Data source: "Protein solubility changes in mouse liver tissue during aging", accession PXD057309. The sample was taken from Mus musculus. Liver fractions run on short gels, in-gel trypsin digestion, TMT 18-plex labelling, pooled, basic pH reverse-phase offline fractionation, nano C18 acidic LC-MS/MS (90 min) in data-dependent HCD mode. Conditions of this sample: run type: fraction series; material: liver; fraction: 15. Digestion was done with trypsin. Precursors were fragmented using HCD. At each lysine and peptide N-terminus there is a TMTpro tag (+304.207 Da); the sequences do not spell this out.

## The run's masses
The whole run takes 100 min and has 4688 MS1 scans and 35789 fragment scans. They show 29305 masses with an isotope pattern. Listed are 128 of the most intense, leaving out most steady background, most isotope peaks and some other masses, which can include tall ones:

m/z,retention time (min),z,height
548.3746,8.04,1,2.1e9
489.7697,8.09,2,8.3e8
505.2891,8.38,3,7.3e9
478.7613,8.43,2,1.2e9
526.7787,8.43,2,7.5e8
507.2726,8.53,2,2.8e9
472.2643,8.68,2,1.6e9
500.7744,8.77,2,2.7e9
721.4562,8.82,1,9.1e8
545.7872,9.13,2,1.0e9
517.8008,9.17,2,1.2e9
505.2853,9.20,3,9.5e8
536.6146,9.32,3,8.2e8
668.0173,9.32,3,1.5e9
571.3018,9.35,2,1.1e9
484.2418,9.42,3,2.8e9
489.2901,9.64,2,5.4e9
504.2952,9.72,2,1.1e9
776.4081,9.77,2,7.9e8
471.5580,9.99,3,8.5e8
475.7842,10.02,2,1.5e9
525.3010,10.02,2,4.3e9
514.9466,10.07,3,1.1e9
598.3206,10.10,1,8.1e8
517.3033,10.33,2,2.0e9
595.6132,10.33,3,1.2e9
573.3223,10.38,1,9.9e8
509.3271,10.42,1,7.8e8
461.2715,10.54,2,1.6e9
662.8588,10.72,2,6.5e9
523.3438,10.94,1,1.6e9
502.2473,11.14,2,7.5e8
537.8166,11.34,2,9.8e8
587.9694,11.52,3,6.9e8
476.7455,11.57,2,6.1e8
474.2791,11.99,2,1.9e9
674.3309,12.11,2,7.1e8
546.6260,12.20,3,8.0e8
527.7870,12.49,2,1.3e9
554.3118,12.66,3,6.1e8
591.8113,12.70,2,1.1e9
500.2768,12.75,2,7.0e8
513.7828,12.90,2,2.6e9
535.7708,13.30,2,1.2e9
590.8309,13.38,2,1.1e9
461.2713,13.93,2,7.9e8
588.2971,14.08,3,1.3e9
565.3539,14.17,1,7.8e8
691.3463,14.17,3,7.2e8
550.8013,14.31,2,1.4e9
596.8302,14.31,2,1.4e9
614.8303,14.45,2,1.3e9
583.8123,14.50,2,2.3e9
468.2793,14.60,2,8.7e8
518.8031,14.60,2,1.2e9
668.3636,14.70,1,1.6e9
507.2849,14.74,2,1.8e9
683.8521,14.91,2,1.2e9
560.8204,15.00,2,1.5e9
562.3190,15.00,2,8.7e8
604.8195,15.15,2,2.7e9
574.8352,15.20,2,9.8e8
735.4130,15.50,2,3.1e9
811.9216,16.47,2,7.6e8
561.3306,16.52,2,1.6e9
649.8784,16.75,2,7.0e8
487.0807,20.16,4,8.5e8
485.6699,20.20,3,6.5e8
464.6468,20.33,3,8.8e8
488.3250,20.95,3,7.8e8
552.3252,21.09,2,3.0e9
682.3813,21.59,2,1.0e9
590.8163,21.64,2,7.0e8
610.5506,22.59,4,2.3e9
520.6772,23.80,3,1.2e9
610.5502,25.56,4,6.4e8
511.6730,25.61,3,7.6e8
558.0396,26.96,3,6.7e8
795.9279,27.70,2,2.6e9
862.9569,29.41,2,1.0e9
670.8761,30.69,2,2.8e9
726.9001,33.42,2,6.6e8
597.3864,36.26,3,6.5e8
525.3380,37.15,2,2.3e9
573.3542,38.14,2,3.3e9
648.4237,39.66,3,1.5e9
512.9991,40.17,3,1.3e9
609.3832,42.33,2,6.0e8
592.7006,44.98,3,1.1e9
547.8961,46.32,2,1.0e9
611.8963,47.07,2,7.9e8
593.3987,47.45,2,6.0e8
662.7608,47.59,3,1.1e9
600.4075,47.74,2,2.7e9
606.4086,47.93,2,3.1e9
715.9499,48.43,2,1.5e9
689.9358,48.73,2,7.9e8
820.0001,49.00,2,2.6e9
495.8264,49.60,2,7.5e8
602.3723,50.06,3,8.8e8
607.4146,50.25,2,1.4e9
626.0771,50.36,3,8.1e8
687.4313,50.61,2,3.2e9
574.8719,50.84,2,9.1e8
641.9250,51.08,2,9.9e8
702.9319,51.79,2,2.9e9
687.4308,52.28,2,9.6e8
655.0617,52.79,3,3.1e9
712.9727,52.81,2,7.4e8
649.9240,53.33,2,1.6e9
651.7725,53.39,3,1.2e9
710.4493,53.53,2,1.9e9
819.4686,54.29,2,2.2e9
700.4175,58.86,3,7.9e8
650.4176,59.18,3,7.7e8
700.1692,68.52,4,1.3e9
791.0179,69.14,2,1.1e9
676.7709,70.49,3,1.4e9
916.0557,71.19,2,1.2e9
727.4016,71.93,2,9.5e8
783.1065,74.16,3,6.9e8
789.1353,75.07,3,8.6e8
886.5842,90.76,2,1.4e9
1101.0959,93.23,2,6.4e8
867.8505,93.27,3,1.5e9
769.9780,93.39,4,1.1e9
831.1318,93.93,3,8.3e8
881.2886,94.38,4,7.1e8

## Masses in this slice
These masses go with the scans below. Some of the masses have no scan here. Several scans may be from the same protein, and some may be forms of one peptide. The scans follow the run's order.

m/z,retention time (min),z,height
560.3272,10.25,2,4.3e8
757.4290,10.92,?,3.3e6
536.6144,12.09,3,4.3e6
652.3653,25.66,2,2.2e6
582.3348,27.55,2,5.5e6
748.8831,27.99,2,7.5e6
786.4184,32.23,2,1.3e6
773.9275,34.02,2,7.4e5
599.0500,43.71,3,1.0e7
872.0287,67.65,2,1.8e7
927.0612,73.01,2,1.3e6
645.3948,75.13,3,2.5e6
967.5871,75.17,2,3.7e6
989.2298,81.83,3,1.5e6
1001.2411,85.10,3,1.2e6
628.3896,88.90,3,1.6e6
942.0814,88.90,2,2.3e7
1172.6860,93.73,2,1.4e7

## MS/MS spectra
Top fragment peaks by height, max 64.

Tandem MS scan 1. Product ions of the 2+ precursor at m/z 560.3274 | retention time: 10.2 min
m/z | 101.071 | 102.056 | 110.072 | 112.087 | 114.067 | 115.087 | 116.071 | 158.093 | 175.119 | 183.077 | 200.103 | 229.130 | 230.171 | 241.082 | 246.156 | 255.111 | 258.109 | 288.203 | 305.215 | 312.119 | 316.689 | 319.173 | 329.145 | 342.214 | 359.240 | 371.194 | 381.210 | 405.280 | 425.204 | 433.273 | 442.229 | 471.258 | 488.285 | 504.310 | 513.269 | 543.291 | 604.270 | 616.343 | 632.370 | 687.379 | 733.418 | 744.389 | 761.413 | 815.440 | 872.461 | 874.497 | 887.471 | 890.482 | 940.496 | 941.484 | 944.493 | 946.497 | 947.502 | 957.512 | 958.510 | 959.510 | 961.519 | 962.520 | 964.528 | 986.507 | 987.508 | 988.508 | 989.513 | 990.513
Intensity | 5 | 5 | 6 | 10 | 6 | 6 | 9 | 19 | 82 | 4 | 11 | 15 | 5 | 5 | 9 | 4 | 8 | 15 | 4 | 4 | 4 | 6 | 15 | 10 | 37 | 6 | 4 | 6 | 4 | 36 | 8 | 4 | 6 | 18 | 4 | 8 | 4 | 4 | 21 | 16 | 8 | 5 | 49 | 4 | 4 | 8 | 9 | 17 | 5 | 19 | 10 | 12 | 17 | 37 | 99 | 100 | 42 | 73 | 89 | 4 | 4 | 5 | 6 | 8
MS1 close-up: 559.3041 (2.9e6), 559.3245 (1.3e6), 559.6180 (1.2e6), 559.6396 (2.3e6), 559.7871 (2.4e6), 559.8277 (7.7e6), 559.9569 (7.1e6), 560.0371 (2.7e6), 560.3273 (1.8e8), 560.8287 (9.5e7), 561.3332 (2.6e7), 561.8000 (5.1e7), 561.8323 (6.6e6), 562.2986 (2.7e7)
Peaks accounted for:
m/z 101.071: Imm-Q
m/z 102.056: Imm-E
m/z 112.087: Imm-R-NH3
m/z 158.093: y1-NH3
m/z 175.119: y1
m/z 229.130: y2-NH3
m/z 246.156: y2
m/z 305.215: whole tag
m/z 329.145: AQE internal
m/z 342.214: y3-NH3
m/z 359.240: y3
m/z 371.194: QEL internal
m/z 405.280: a1
m/z 433.273: b1
m/z 442.229: AQEL internal
m/z 471.258: y4-NH3
m/z 488.285: y4
m/z 504.310: b2
m/z 616.343: y5
m/z 632.370: b3
m/z 687.379: y6
m/z 733.418: a4
m/z 744.389: b4-NH3
m/z 761.413: b4
m/z 874.497: b5
Proposed sequence: QAQELAR, probability 50% or QAQEIAR, probability 50%

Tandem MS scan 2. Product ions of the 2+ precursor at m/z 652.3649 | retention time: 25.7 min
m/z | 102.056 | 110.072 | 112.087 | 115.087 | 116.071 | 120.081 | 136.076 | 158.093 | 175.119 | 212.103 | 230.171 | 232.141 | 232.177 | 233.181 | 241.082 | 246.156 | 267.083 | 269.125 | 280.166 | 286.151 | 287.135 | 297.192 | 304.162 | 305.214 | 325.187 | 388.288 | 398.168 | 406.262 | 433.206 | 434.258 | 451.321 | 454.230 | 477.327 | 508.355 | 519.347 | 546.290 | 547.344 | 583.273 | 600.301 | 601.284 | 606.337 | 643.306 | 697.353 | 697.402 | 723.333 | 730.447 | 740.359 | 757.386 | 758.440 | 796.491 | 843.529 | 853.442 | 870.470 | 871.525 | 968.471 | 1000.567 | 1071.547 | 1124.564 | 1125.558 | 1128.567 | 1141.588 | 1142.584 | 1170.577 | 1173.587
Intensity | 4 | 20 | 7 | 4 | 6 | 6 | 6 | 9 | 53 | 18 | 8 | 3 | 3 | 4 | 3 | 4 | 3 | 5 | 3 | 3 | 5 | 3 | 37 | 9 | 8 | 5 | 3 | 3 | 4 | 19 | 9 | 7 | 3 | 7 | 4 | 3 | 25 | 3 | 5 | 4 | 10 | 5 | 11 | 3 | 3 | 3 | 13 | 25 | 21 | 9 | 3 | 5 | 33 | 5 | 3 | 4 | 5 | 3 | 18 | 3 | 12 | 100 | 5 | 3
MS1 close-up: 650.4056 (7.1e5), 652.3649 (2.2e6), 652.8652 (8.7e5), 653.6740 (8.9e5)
Peaks accounted for:
m/z 102.056: Imm-E
m/z 112.087: Imm-R-NH3
m/z 158.093: y1-NH3
m/z 175.119: y1
m/z 212.103: PN internal
m/z 286.151: y2-H2O
m/z 287.135: y2-NH3
m/z 304.162: y2
m/z 305.214: whole tag
m/z 325.187: LPN internal
m/z 406.262: a1
m/z 433.206: y3
m/z 434.258: b1
m/z 454.230: PNIE internal
m/z 519.347: a2
m/z 546.290: y4
m/z 547.344: b2
m/z 583.273: PNIEE internal
m/z 643.306: y5-NH3
m/z 730.447: a4
m/z 740.359: y6-NH3
m/z 757.386: y6
m/z 758.440: b4
m/z 843.529: a5
m/z 853.442: y7-NH3
m/z 870.470: y7
m/z 871.525: b5
m/z 1000.567: b6
Proposed sequence: ELPNIEER, probability 99%

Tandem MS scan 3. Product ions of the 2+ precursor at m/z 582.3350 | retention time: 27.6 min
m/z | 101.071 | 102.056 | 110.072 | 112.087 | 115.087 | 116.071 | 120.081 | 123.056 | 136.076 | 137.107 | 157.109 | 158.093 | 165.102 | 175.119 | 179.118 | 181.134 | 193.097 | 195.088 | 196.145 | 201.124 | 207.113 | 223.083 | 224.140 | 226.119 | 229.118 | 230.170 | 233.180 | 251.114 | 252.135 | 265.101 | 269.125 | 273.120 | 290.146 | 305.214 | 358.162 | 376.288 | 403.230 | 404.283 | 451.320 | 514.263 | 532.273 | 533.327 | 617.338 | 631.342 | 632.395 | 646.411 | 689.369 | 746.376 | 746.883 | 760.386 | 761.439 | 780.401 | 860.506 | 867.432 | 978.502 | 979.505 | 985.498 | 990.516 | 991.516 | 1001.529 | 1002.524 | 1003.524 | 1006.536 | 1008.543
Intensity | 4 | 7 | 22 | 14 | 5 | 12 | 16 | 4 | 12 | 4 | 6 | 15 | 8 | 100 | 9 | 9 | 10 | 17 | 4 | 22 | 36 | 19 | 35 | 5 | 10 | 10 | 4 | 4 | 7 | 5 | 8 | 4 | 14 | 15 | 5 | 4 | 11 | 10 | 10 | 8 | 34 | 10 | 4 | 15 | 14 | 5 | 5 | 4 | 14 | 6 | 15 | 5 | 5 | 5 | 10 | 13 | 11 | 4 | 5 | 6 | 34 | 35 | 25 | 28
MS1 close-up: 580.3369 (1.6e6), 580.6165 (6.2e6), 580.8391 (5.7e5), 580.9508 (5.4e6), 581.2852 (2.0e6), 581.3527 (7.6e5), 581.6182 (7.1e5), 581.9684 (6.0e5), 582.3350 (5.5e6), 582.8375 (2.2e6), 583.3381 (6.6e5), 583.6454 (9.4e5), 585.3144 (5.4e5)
Peaks accounted for:
m/z 102.056: Imm-E
m/z 112.087: Imm-R-NH3
m/z 157.109: y1-H2O
m/z 158.093: y1-NH3
m/z 175.119: y1
m/z 305.214: whole tag
m/z 358.162: VEE internal
m/z 376.288: a1
m/z 404.283: b1
m/z 514.263: y4-H2O
m/z 532.273: y4
m/z 533.327: b2
m/z 631.342: y5
m/z 632.395: b3
m/z 760.386: y6
m/z 860.506: b5
Proposed sequence: VEVVEER, probability 35% or VLDEVER, probability 20%

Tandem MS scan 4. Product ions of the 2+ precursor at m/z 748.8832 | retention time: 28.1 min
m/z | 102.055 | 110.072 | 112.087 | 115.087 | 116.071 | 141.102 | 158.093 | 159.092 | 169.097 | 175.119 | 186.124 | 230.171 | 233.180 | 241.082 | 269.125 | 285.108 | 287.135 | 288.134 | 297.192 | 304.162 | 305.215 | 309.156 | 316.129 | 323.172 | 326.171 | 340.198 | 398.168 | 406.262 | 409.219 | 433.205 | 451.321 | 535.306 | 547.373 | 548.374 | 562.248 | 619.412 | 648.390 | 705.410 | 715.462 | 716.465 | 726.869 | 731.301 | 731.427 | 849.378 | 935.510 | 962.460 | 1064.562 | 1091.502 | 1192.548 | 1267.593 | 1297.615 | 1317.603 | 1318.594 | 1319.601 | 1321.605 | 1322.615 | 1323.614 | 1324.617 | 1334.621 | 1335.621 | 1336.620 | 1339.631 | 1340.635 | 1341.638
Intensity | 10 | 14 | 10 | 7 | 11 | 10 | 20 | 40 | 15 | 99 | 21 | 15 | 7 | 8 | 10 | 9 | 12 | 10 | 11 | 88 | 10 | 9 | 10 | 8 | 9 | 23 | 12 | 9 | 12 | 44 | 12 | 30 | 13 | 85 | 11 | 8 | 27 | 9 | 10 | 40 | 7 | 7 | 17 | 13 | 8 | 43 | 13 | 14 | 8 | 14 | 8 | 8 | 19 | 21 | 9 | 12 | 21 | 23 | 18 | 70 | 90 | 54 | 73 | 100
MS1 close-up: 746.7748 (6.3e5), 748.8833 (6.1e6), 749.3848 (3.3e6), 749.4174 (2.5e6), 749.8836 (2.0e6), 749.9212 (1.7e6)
Peaks accounted for:
m/z 102.055: Imm-E
m/z 112.087: Imm-R-NH3
m/z 158.093: y1-NH3
m/z 159.092: Imm-W
m/z 175.119: y1
m/z 287.135: y2-NH3
m/z 304.162: y2
m/z 305.215: whole tag
m/z 406.262: b1
m/z 433.205: y3
m/z 535.306: b2
m/z 562.248: y4
m/z 648.390: b3
m/z 731.301: y5-NH3
m/z 731.427: b4-H2O
m/z 849.378: y6
m/z 935.510: b5
m/z 962.460: y7
m/z 1064.562: b6
m/z 1091.502: y8
Proposed sequence: TELTWEEER, probability 99%

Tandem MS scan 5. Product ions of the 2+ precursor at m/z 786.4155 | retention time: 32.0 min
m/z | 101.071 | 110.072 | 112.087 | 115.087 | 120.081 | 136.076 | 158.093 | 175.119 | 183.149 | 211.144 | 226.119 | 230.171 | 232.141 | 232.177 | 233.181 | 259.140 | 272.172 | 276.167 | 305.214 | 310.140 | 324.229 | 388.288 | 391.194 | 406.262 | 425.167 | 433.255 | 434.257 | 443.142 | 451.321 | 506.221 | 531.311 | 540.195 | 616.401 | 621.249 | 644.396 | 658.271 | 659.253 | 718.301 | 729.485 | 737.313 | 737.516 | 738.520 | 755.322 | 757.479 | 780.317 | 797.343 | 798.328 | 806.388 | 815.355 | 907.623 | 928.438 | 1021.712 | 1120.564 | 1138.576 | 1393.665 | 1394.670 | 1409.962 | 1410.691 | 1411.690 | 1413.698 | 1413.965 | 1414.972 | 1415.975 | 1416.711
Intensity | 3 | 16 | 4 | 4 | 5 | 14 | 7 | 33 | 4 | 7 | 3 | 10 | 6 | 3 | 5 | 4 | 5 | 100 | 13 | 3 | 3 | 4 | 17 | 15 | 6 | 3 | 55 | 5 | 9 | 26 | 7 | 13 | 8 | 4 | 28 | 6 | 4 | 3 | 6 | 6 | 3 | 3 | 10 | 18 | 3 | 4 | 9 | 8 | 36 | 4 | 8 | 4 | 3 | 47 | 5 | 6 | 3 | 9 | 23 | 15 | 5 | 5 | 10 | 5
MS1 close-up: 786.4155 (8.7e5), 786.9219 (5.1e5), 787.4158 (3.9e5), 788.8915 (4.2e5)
Peaks accounted for:
m/z 112.087: Imm-R-NH3
m/z 158.093: y1-NH3
m/z 175.119: y1
m/z 183.149: PL-CO internal
m/z 211.144: PL internal
m/z 259.140: y2-NH3
m/z 276.167: y2
m/z 305.214: whole tag
m/z 310.140: PPD internal
m/z 324.229: PLL internal
m/z 391.194: y3
m/z 406.262: a1
m/z 425.167: PPDD internal
m/z 434.257: b1
m/z 443.142: PDDD internal
m/z 506.221: y4
m/z 531.311: b2
m/z 540.195: PPDDD internal
m/z 616.401: a3
m/z 621.249: y5
m/z 644.396: b3
m/z 718.301: y6
m/z 729.485: a4
m/z 757.479: b4
m/z 797.343: y7-H2O
m/z 798.328: y7-NH3
m/z 815.355: y7
m/z 928.438: y8
m/z 1120.564: y10-H2O
m/z 1138.576: y10
Proposed sequence: EPLLPPDDDTR, probability 99%

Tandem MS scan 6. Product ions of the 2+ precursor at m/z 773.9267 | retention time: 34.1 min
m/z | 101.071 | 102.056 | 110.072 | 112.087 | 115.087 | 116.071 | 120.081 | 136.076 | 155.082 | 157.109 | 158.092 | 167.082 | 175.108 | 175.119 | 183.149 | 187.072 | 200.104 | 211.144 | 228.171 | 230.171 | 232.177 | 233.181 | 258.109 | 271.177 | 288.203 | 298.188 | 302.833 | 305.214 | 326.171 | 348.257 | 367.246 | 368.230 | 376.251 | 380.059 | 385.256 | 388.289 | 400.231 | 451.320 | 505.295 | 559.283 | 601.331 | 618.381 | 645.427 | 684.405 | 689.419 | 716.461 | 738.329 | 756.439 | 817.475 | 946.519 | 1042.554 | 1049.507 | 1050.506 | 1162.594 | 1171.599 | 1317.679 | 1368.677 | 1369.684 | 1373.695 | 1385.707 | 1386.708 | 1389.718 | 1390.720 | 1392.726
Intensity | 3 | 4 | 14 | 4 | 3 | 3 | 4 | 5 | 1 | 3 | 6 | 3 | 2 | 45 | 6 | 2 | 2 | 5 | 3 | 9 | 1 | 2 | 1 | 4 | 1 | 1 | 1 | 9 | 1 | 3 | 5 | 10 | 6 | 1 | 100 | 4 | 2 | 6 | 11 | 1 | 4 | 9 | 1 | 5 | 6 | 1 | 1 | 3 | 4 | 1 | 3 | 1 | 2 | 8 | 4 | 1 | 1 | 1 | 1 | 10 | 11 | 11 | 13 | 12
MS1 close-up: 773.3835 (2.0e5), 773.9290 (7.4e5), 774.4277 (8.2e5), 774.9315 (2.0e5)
Peaks accounted for:
m/z 101.071: Imm-Q
m/z 102.056: Imm-E
m/z 112.087: Imm-R-NH3
m/z 157.109: y1-H2O
m/z 158.092: y1-NH3
m/z 175.119: y1
m/z 183.149: PL-CO internal
m/z 200.104: AQ internal
m/z 211.144: PL internal
m/z 258.109: QE internal
m/z 271.177: y2-NH3
m/z 288.203: y2
m/z 305.214: whole tag
m/z 326.171: DPL internal
m/z 348.257: a1
m/z 367.246: y3-H2O
m/z 368.230: y3-NH3
m/z 376.251: b1
m/z 385.256: y3
m/z 505.295: b2
m/z 601.331: y5
m/z 618.381: b3
m/z 689.419: b4
m/z 817.475: b5
m/z 946.519: b6
m/z 1042.554: y9
m/z 1162.594: b8
m/z 1171.599: y10
Proposed sequence: AELAQETDPLR, probability 99%

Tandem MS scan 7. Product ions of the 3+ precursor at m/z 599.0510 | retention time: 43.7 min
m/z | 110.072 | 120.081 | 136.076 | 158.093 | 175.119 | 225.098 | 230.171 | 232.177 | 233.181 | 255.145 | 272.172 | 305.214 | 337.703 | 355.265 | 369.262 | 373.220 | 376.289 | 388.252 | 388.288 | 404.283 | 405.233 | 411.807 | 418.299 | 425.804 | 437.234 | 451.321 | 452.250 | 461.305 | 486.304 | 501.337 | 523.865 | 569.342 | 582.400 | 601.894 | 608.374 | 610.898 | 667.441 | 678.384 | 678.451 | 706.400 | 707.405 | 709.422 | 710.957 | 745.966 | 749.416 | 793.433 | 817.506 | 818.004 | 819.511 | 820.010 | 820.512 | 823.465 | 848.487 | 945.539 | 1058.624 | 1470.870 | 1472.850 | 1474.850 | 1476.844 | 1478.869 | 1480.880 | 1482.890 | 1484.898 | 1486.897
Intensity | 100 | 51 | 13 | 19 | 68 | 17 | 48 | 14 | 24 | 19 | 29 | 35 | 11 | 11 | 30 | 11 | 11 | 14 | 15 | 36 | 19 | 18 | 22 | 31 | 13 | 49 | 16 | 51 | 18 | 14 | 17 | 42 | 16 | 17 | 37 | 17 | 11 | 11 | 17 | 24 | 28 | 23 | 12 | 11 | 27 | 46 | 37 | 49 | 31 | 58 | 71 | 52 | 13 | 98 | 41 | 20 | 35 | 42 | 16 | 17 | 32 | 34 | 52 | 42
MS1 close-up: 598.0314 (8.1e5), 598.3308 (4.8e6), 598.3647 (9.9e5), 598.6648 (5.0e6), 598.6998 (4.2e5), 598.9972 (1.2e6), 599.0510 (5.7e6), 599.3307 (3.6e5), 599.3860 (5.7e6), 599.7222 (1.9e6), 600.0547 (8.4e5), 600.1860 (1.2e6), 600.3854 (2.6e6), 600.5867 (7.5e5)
Peaks accounted for:
m/z 158.093: y1-NH3
m/z 175.119: y1
m/z 305.214: whole tag
m/z 369.262: b1²⁺
m/z 425.804: b2²⁺
m/z 523.865: b4²⁺
m/z 601.894: b6-H2O²⁺
m/z 610.898: b6²⁺
m/z 667.441: b7²⁺
m/z 710.957: b8²⁺
m/z 749.416: y7
m/z 848.487: y8
m/z 945.539: y9
m/z 1058.624: y10
Proposed sequence: KLPVSSLSISR, probability 99%
Probable second peptide in the scan: VGFTNISHM(ox)LTPR, charge 3, m/z 598.33; its peaks: y2 272.172, y3 373.220, b2 461.305, y4 486.304, b3 608.374, b4 709.422, b5 823.465

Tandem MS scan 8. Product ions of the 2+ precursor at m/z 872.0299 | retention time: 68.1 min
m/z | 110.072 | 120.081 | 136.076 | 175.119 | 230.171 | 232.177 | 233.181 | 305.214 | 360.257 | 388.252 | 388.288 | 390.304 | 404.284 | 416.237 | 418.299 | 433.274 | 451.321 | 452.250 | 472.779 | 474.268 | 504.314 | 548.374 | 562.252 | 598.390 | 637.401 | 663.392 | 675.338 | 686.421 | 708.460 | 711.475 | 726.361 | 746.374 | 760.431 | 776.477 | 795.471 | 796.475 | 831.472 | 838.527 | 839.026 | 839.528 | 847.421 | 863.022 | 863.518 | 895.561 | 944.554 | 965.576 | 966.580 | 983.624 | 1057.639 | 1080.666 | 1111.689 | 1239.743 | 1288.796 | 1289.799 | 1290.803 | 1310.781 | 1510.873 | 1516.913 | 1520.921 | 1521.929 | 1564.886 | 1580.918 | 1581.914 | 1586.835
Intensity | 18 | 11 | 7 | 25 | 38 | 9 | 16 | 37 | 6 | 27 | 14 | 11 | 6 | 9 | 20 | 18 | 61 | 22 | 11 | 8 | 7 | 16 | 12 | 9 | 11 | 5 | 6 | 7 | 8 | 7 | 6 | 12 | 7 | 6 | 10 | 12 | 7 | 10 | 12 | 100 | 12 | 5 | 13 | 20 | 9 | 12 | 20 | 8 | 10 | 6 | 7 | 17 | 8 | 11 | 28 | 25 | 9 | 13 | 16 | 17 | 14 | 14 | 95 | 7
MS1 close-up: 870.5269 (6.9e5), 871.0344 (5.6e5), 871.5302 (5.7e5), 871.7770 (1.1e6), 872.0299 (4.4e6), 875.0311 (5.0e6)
Peaks accounted for:
m/z 175.119: y1
m/z 305.214: whole tag
m/z 433.274: b1
m/z 474.268: y4
m/z 504.314: b2
m/z 686.421: y6
m/z 760.431: b5
m/z 831.472: b6
m/z 863.022: prec-H2O²⁺
m/z 863.518: prec-NH3²⁺
m/z 895.561: y8-NH3
m/z 944.554: b7
m/z 983.624: y9
m/z 1057.639: b8
m/z 1111.689: y10
m/z 1239.743: y12
m/z 1310.781: y13
Proposed sequence: QAGAQALILVGLER, probability 99%

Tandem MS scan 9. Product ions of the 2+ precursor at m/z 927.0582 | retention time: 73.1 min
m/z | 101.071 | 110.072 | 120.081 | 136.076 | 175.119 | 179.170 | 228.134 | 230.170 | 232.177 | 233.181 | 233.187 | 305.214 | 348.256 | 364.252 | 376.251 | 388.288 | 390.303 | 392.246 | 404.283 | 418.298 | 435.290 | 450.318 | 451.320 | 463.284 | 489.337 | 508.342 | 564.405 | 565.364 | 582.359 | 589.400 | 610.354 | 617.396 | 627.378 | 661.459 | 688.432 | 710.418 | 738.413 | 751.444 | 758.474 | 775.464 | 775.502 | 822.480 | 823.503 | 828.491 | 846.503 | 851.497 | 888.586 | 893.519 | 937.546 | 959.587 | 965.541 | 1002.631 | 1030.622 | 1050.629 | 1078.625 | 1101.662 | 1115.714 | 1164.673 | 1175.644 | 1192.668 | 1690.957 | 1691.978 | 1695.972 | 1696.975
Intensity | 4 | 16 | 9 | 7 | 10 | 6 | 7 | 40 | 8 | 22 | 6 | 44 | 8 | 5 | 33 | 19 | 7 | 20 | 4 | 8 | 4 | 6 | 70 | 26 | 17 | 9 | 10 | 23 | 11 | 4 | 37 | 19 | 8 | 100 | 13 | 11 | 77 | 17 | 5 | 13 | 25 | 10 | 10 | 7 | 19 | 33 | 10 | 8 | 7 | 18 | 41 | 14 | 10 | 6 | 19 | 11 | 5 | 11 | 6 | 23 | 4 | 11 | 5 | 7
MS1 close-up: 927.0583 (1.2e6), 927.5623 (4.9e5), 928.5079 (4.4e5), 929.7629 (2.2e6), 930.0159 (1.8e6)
Peaks accounted for:
m/z 101.071: Imm-Q
m/z 120.081: Imm-F
m/z 228.134: IN internal
m/z 305.214: whole tag
m/z 364.252: a1
m/z 392.246: b1
m/z 435.290: a2
m/z 451.320: y1
m/z 463.284: b2
m/z 564.405: y2
m/z 582.359: a3
m/z 610.354: b3
m/z 661.459: y3
m/z 710.418: a4
m/z 738.413: b4
m/z 758.474: y4-NH3
m/z 775.502: y4
m/z 823.503: a5
m/z 851.497: b5
m/z 888.586: y5
m/z 937.546: a6
m/z 965.541: b6
m/z 1002.631: y6
m/z 1050.629: a7
m/z 1078.625: b7
m/z 1115.714: y7
m/z 1164.673: a8
m/z 1175.644: b8-NH3
m/z 1192.668: b8
Proposed sequence: SAFQINLNPLK, probability 90%

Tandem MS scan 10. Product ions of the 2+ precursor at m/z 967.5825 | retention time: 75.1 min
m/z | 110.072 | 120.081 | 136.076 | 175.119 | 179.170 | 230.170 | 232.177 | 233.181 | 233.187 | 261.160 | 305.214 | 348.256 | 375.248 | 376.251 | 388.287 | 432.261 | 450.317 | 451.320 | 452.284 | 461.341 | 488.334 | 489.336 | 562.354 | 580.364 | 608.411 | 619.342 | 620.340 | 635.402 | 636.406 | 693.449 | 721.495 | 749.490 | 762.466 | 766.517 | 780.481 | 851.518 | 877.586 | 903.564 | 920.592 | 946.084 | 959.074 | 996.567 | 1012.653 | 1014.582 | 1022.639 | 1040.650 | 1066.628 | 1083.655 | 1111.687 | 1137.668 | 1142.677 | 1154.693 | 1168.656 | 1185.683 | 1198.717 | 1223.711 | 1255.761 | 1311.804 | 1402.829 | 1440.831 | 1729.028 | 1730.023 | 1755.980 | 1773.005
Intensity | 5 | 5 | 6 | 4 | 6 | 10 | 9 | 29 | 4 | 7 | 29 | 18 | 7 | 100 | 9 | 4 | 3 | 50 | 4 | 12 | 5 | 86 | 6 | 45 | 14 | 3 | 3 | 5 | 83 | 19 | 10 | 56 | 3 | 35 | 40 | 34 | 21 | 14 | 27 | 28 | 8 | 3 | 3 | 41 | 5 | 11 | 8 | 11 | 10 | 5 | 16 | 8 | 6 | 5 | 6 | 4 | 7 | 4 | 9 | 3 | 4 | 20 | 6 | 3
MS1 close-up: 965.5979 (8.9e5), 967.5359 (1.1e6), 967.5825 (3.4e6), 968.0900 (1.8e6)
Peaks accounted for:
m/z 305.214: whole tag
m/z 348.256: a1
m/z 376.251: b1
m/z 451.320: y1
m/z 562.354: y2-H2O
m/z 580.364: y2
m/z 693.449: y3
m/z 762.466: y4-H2O
m/z 780.481: y4
m/z 851.518: y5
m/z 959.074: prec-NH3²⁺
m/z 1066.628: b4-NH3
m/z 1083.655: b4
m/z 1137.668: b5-NH3
m/z 1154.693: b5
m/z 1223.711: b6-H2O
Proposed sequence: AKM(ox)QASIEK, probability 99%

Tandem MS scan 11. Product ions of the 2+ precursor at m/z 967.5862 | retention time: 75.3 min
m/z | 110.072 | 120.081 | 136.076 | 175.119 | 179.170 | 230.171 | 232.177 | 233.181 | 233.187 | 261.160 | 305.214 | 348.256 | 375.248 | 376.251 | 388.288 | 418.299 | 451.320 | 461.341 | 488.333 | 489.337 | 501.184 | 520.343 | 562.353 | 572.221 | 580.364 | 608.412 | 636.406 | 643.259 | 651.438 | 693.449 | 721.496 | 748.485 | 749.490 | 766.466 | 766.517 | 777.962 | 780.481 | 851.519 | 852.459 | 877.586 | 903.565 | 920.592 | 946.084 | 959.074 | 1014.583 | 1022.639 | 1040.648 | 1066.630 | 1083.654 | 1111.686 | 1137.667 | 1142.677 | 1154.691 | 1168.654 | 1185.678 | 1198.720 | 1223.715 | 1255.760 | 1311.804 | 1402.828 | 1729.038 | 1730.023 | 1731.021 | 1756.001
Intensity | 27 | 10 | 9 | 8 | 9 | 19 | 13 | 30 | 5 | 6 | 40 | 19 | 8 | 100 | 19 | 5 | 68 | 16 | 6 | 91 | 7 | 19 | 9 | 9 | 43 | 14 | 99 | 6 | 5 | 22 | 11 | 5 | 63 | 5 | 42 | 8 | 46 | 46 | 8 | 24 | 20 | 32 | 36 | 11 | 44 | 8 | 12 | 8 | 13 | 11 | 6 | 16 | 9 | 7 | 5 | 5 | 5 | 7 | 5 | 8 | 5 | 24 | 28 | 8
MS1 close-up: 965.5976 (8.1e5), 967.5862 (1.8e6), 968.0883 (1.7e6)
The same precursor as scan 10 and at about the same time. Recurring here: scan 10's b1, b4, b5, y1, y2, y3, y4 and y5.
Peaks accounted for:
m/z 305.214: whole tag
m/z 348.256: a1
m/z 376.251: b1
m/z 451.320: y1
m/z 562.353: y2-H2O
m/z 580.364: y2
m/z 693.449: y3
m/z 780.481: y4
m/z 851.519: y5
m/z 959.074: prec-NH3²⁺
m/z 1066.630: b4-NH3
m/z 1083.654: b4
m/z 1137.667: b5-NH3
m/z 1154.691: b5
m/z 1223.715: b6-H2O
Proposed sequence: AKM(ox)QASIEK, probability 99%

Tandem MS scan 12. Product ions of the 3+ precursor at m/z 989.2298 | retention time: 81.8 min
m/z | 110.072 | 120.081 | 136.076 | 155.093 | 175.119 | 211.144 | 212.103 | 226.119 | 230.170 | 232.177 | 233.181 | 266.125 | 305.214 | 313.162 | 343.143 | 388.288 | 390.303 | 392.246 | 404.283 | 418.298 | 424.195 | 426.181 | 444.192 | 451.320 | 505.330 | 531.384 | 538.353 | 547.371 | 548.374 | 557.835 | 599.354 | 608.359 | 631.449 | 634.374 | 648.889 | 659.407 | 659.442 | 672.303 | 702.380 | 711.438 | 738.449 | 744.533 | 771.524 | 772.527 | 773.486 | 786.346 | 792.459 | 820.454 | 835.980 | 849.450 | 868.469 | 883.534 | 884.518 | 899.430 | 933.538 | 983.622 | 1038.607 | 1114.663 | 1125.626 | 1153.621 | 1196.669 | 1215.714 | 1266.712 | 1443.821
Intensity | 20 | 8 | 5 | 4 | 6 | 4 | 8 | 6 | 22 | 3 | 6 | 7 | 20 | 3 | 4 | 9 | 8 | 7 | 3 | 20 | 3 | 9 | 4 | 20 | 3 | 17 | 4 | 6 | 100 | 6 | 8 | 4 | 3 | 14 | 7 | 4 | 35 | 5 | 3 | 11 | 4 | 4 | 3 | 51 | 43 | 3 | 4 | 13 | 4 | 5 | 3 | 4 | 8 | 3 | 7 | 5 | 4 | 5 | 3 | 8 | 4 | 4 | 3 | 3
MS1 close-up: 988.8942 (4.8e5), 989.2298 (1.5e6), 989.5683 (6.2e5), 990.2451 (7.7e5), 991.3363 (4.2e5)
Peaks accounted for:
m/z 110.072: Imm-H
m/z 211.144: LP internal
m/z 212.103: PN internal
m/z 226.119: QP internal
m/z 266.125: HQ internal
m/z 305.214: whole tag
m/z 343.143: PNM internal
m/z 390.303: a1
m/z 418.298: b1
m/z 424.195: SAHQ internal
m/z 444.192: PNMT internal
m/z 451.320: y1
m/z 531.384: b2
m/z 548.374: y2
m/z 631.449: a3
m/z 659.407: y3-NH3
m/z 659.442: b3
m/z 672.303: PNMTVE internal
m/z 744.533: a4
m/z 772.527: b4
m/z 773.486: y4
m/z 884.518: y5-NH3
m/z 983.622: b6
m/z 1038.607: y6
m/z 1114.663: b7
m/z 1196.669: y8
m/z 1215.714: b8
m/z 1443.821: b10
Proposed sequence: LLQLPNMTVENIVSAHQPQPK, probability 99%

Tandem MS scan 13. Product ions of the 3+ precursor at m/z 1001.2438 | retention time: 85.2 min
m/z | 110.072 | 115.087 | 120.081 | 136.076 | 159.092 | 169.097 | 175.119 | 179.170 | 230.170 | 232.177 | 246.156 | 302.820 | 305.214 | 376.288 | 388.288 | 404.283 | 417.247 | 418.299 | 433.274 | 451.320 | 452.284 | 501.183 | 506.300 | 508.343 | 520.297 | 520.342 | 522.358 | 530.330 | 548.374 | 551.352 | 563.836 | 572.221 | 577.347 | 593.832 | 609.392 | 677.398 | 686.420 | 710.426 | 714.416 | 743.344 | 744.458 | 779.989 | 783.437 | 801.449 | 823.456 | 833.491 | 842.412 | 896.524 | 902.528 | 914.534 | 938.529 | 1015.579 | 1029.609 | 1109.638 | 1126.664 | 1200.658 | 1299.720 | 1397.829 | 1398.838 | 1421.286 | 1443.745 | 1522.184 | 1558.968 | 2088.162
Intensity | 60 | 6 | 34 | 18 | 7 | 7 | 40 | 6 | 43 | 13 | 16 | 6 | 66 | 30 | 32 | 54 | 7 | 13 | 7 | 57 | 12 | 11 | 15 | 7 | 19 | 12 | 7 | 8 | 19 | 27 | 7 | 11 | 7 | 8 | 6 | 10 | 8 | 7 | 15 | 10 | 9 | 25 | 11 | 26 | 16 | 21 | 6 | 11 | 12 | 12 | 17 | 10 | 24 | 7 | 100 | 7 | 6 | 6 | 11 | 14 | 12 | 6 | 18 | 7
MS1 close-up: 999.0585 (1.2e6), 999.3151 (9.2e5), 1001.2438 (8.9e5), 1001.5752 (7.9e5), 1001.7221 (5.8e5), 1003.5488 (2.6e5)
Peaks accounted for:
m/z 120.081: Imm-F
m/z 136.076: Imm-Y
m/z 175.119: y1
m/z 305.214: whole tag
m/z 376.288: a1
m/z 404.283: b1
m/z 417.247: y3
m/z 506.300: y9-H2O²⁺
m/z 530.330: y4
m/z 551.352: b2
m/z 563.836: y10²⁺
m/z 677.398: y5
m/z 686.420: a3
m/z 714.416: b3
m/z 779.989: y11²⁺
m/z 783.437: b4-H2O
m/z 801.449: b4
m/z 833.491: y7
m/z 896.524: b5-H2O
m/z 914.534: b5
m/z 938.529: b12²⁺
m/z 1015.579: b6
m/z 1029.609: y9
m/z 1109.638: y10-NH3
m/z 1126.664: y10
m/z 1200.658: b8
m/z 1299.720: y21²⁺
m/z 1443.745: b11
m/z 1558.968: y11
Proposed sequence: VFYSITGQGADKPPVGVFIIER, probability 99%

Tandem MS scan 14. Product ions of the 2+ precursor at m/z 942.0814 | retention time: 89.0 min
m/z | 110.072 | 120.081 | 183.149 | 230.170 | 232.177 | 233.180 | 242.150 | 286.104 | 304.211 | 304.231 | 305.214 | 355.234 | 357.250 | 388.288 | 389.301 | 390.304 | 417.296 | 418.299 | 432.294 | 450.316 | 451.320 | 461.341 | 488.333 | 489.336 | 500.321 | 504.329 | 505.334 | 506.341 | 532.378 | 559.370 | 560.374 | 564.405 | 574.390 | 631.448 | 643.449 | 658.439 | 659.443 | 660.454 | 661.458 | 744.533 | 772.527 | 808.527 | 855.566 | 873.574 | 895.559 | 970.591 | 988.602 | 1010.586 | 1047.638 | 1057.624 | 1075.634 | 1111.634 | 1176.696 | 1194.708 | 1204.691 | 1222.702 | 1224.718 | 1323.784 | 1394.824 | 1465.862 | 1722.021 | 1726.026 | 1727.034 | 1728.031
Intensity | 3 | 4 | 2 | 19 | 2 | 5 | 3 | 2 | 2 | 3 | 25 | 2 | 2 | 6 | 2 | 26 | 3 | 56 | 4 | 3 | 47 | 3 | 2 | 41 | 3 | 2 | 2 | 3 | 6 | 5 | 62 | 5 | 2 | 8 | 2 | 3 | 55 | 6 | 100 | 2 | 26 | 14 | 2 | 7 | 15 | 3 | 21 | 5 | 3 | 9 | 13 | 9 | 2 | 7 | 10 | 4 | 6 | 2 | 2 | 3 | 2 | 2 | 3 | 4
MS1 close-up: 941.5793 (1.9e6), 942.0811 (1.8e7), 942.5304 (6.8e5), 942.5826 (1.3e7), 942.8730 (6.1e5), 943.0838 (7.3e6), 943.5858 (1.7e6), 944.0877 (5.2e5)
Peaks accounted for:
m/z 120.081: Imm-F
m/z 242.150: AAV internal
m/z 305.214: whole tag
m/z 355.234: AAVL internal
m/z 390.304: a1
m/z 418.299: b1
m/z 451.320: y1
m/z 461.341: a2
m/z 489.336: b2
m/z 532.378: a3
m/z 560.374: b3
m/z 564.405: y2
m/z 631.448: a4
m/z 643.449: y3-H2O
m/z 659.443: b4
m/z 661.458: y3
m/z 744.533: a5
m/z 772.527: b5
m/z 808.527: y4
m/z 855.566: b6-H2O
m/z 873.574: b6
m/z 895.559: y5
m/z 970.591: b7-H2O
m/z 988.602: b7
m/z 1010.586: y6
m/z 1047.638: a8
m/z 1057.624: b8-H2O
m/z 1075.634: b8
m/z 1111.634: y7
m/z 1194.708: a9
m/z 1204.691: b9-H2O
m/z 1222.702: b9
m/z 1224.718: y8
m/z 1323.784: y9
m/z 1394.824: y10
m/z 1465.862: y11
Proposed sequence: IAAVLTDSFPLK, probability 99%

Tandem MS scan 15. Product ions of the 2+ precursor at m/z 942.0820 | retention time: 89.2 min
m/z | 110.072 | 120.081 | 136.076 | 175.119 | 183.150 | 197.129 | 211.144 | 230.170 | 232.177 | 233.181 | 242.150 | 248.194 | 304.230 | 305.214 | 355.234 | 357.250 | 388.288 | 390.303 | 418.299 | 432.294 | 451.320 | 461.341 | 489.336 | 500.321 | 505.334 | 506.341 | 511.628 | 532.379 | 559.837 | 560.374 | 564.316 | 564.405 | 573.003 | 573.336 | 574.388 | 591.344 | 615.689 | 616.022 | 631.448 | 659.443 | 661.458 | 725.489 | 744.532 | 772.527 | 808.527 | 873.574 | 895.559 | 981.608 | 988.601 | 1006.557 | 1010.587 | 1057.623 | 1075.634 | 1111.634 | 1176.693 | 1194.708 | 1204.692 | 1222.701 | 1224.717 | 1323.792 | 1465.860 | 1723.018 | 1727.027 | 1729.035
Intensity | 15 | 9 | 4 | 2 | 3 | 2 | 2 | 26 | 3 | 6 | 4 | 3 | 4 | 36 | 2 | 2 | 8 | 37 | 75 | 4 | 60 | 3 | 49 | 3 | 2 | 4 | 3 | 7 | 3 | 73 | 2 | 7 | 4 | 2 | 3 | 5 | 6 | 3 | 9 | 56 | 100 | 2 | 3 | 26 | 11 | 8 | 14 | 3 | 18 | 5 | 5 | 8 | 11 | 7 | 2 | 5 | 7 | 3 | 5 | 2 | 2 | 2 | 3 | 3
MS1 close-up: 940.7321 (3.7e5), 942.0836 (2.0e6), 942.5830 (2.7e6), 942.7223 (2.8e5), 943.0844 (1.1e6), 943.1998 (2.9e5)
Same precursor as scan 14 and at about the same time. The peaks in common include scan 14's y3, y4, y5, y6, y7, y8, y9 and y11.
Peaks accounted for:
m/z 120.081: Imm-F
m/z 183.150: PL-CO internal
m/z 211.144: PL internal
m/z 242.150: AAV internal
m/z 305.214: whole tag
m/z 355.234: AAVL internal
m/z 390.303: a1
m/z 418.299: b1
m/z 451.320: y1
m/z 461.341: a2
m/z 489.336: b2
m/z 532.379: a3
m/z 560.374: b3
m/z 564.405: y2
m/z 631.448: a4
m/z 659.443: b4
m/z 661.458: y3
m/z 744.532: a5
m/z 772.527: b5
m/z 808.527: y4
m/z 873.574: b6
m/z 895.559: y5
m/z 988.601: b7
m/z 1010.587: y6
m/z 1057.623: b8-H2O
m/z 1075.634: b8
m/z 1111.634: y7
m/z 1194.708: a9
m/z 1204.692: b9-H2O
m/z 1222.701: b9
m/z 1224.717: y8
m/z 1323.792: y9
m/z 1465.860: y11
Proposed sequence: IAAVLTDSFPLK, probability 99%

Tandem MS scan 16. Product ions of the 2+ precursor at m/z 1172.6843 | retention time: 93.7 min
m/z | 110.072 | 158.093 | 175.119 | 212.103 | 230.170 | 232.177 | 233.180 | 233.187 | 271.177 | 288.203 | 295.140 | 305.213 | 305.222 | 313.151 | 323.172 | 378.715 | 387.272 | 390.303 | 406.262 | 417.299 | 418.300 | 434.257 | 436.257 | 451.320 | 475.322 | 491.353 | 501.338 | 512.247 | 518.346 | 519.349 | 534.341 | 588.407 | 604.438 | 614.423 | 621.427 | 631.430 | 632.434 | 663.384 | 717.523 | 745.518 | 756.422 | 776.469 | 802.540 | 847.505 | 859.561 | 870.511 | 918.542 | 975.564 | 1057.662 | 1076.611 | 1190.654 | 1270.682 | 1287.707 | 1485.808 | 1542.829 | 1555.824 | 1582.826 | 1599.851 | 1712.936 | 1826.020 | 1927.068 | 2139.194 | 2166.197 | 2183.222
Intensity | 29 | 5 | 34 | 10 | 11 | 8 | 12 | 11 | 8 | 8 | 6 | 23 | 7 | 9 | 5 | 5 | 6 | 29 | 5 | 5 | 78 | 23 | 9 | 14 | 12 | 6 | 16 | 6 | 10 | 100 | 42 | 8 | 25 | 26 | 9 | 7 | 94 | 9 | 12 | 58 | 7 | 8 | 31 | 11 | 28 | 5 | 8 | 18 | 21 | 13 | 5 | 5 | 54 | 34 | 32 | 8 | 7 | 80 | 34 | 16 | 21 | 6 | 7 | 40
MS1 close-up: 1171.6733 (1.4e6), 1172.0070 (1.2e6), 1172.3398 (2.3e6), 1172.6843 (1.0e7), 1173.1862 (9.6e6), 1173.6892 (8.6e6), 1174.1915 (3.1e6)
Peaks accounted for:
m/z 158.093: y1-NH3
m/z 175.119: y1
m/z 212.103: PN internal
m/z 271.177: y2-NH3
m/z 288.203: y2
m/z 295.140: TPN-H2O internal
m/z 305.213: whole tag
m/z 313.151: TPN internal
m/z 387.272: y3
m/z 390.303: a1
m/z 418.300: b1
m/z 491.353: a2
m/z 501.338: b2-H2O
m/z 512.247: PNTGAA internal
m/z 519.349: b2
m/z 534.341: y4
m/z 604.438: a3
m/z 614.423: b3-H2O
m/z 632.434: b3
m/z 663.384: y5
m/z 717.523: a4
m/z 745.518: b4
m/z 776.469: y6
m/z 802.540: b5
m/z 847.505: y7
m/z 859.561: b6
m/z 918.542: y8
m/z 975.564: y9
m/z 1057.662: b8
m/z 1076.611: y10
m/z 1190.654: y11
m/z 1270.682: y12-NH3
m/z 1287.707: y12
m/z 1485.808: y14
m/z 1542.829: y15
m/z 1582.826: y16-NH3
m/z 1599.851: y16
m/z 1712.936: y17
m/z 1826.020: y18
m/z 1927.068: y19
Proposed sequence: LTLLGGPTPNTGAALEFVLR, probability 99%

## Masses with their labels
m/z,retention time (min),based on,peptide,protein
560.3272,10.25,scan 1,QAQELAR (I or L uncertain),Kras (or a close relative)
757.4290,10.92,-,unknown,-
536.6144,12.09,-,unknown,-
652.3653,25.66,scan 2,ELPNIEER,Col6a3
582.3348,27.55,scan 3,VEVVEER (only a guess),-
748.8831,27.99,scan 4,TELTWEEER,Mrps27
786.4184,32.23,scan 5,EPLLPPDDDTR,Cdh1
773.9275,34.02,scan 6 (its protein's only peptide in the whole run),AELAQETDPLR,Pold1 (rests on one peptide)
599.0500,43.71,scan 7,KLPVSSLSISR,Mrps27
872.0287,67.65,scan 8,QAGAQALILVGLER,Col6a3
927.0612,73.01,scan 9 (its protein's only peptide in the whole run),SAFQINLNPLK,Sypl1 (rests on one peptide)
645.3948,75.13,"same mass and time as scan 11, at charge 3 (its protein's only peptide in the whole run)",AKM(ox)QASIEK,Npm1 (rests on one peptide)
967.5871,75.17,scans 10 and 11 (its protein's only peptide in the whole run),AKM(ox)QASIEK,Npm1 (rests on one peptide)
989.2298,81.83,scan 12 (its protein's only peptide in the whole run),LLQLPNMTVENIVSAHQPQPK,Ubap2 (rests on one peptide)
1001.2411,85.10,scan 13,VFYSITGQGADKPPVGVFIIER,Cdh1
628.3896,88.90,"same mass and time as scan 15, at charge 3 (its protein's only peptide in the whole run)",IAAVLTDSFPLK,Ttpa (rests on one peptide)
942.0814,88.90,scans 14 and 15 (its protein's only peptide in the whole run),IAAVLTDSFPLK,Ttpa (rests on one peptide)
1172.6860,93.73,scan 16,LTLLGGPTPNTGAALEFVLR,Col6a3

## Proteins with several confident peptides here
- Scans 2, 8 and 16: 3 peptides of Collagen alpha-3(VI) chain (Col6a3, E9PWQ3). These scans cover residues 1095-1114, 1598-1605 and 1968-1981 of its 3284 residues.
- Scans 4 and 7: 2 peptides of Small ribosomal subunit protein mS27 (Mrps27, Q8BK72). These scans cover residues 64-74 and 194-202 of its 415 residues.
- Scans 5 and 13: 2 peptides of Cadherin-1 (Cdh1, P09803). These scans cover residues 190-211 and 741-751 of its 884 residues.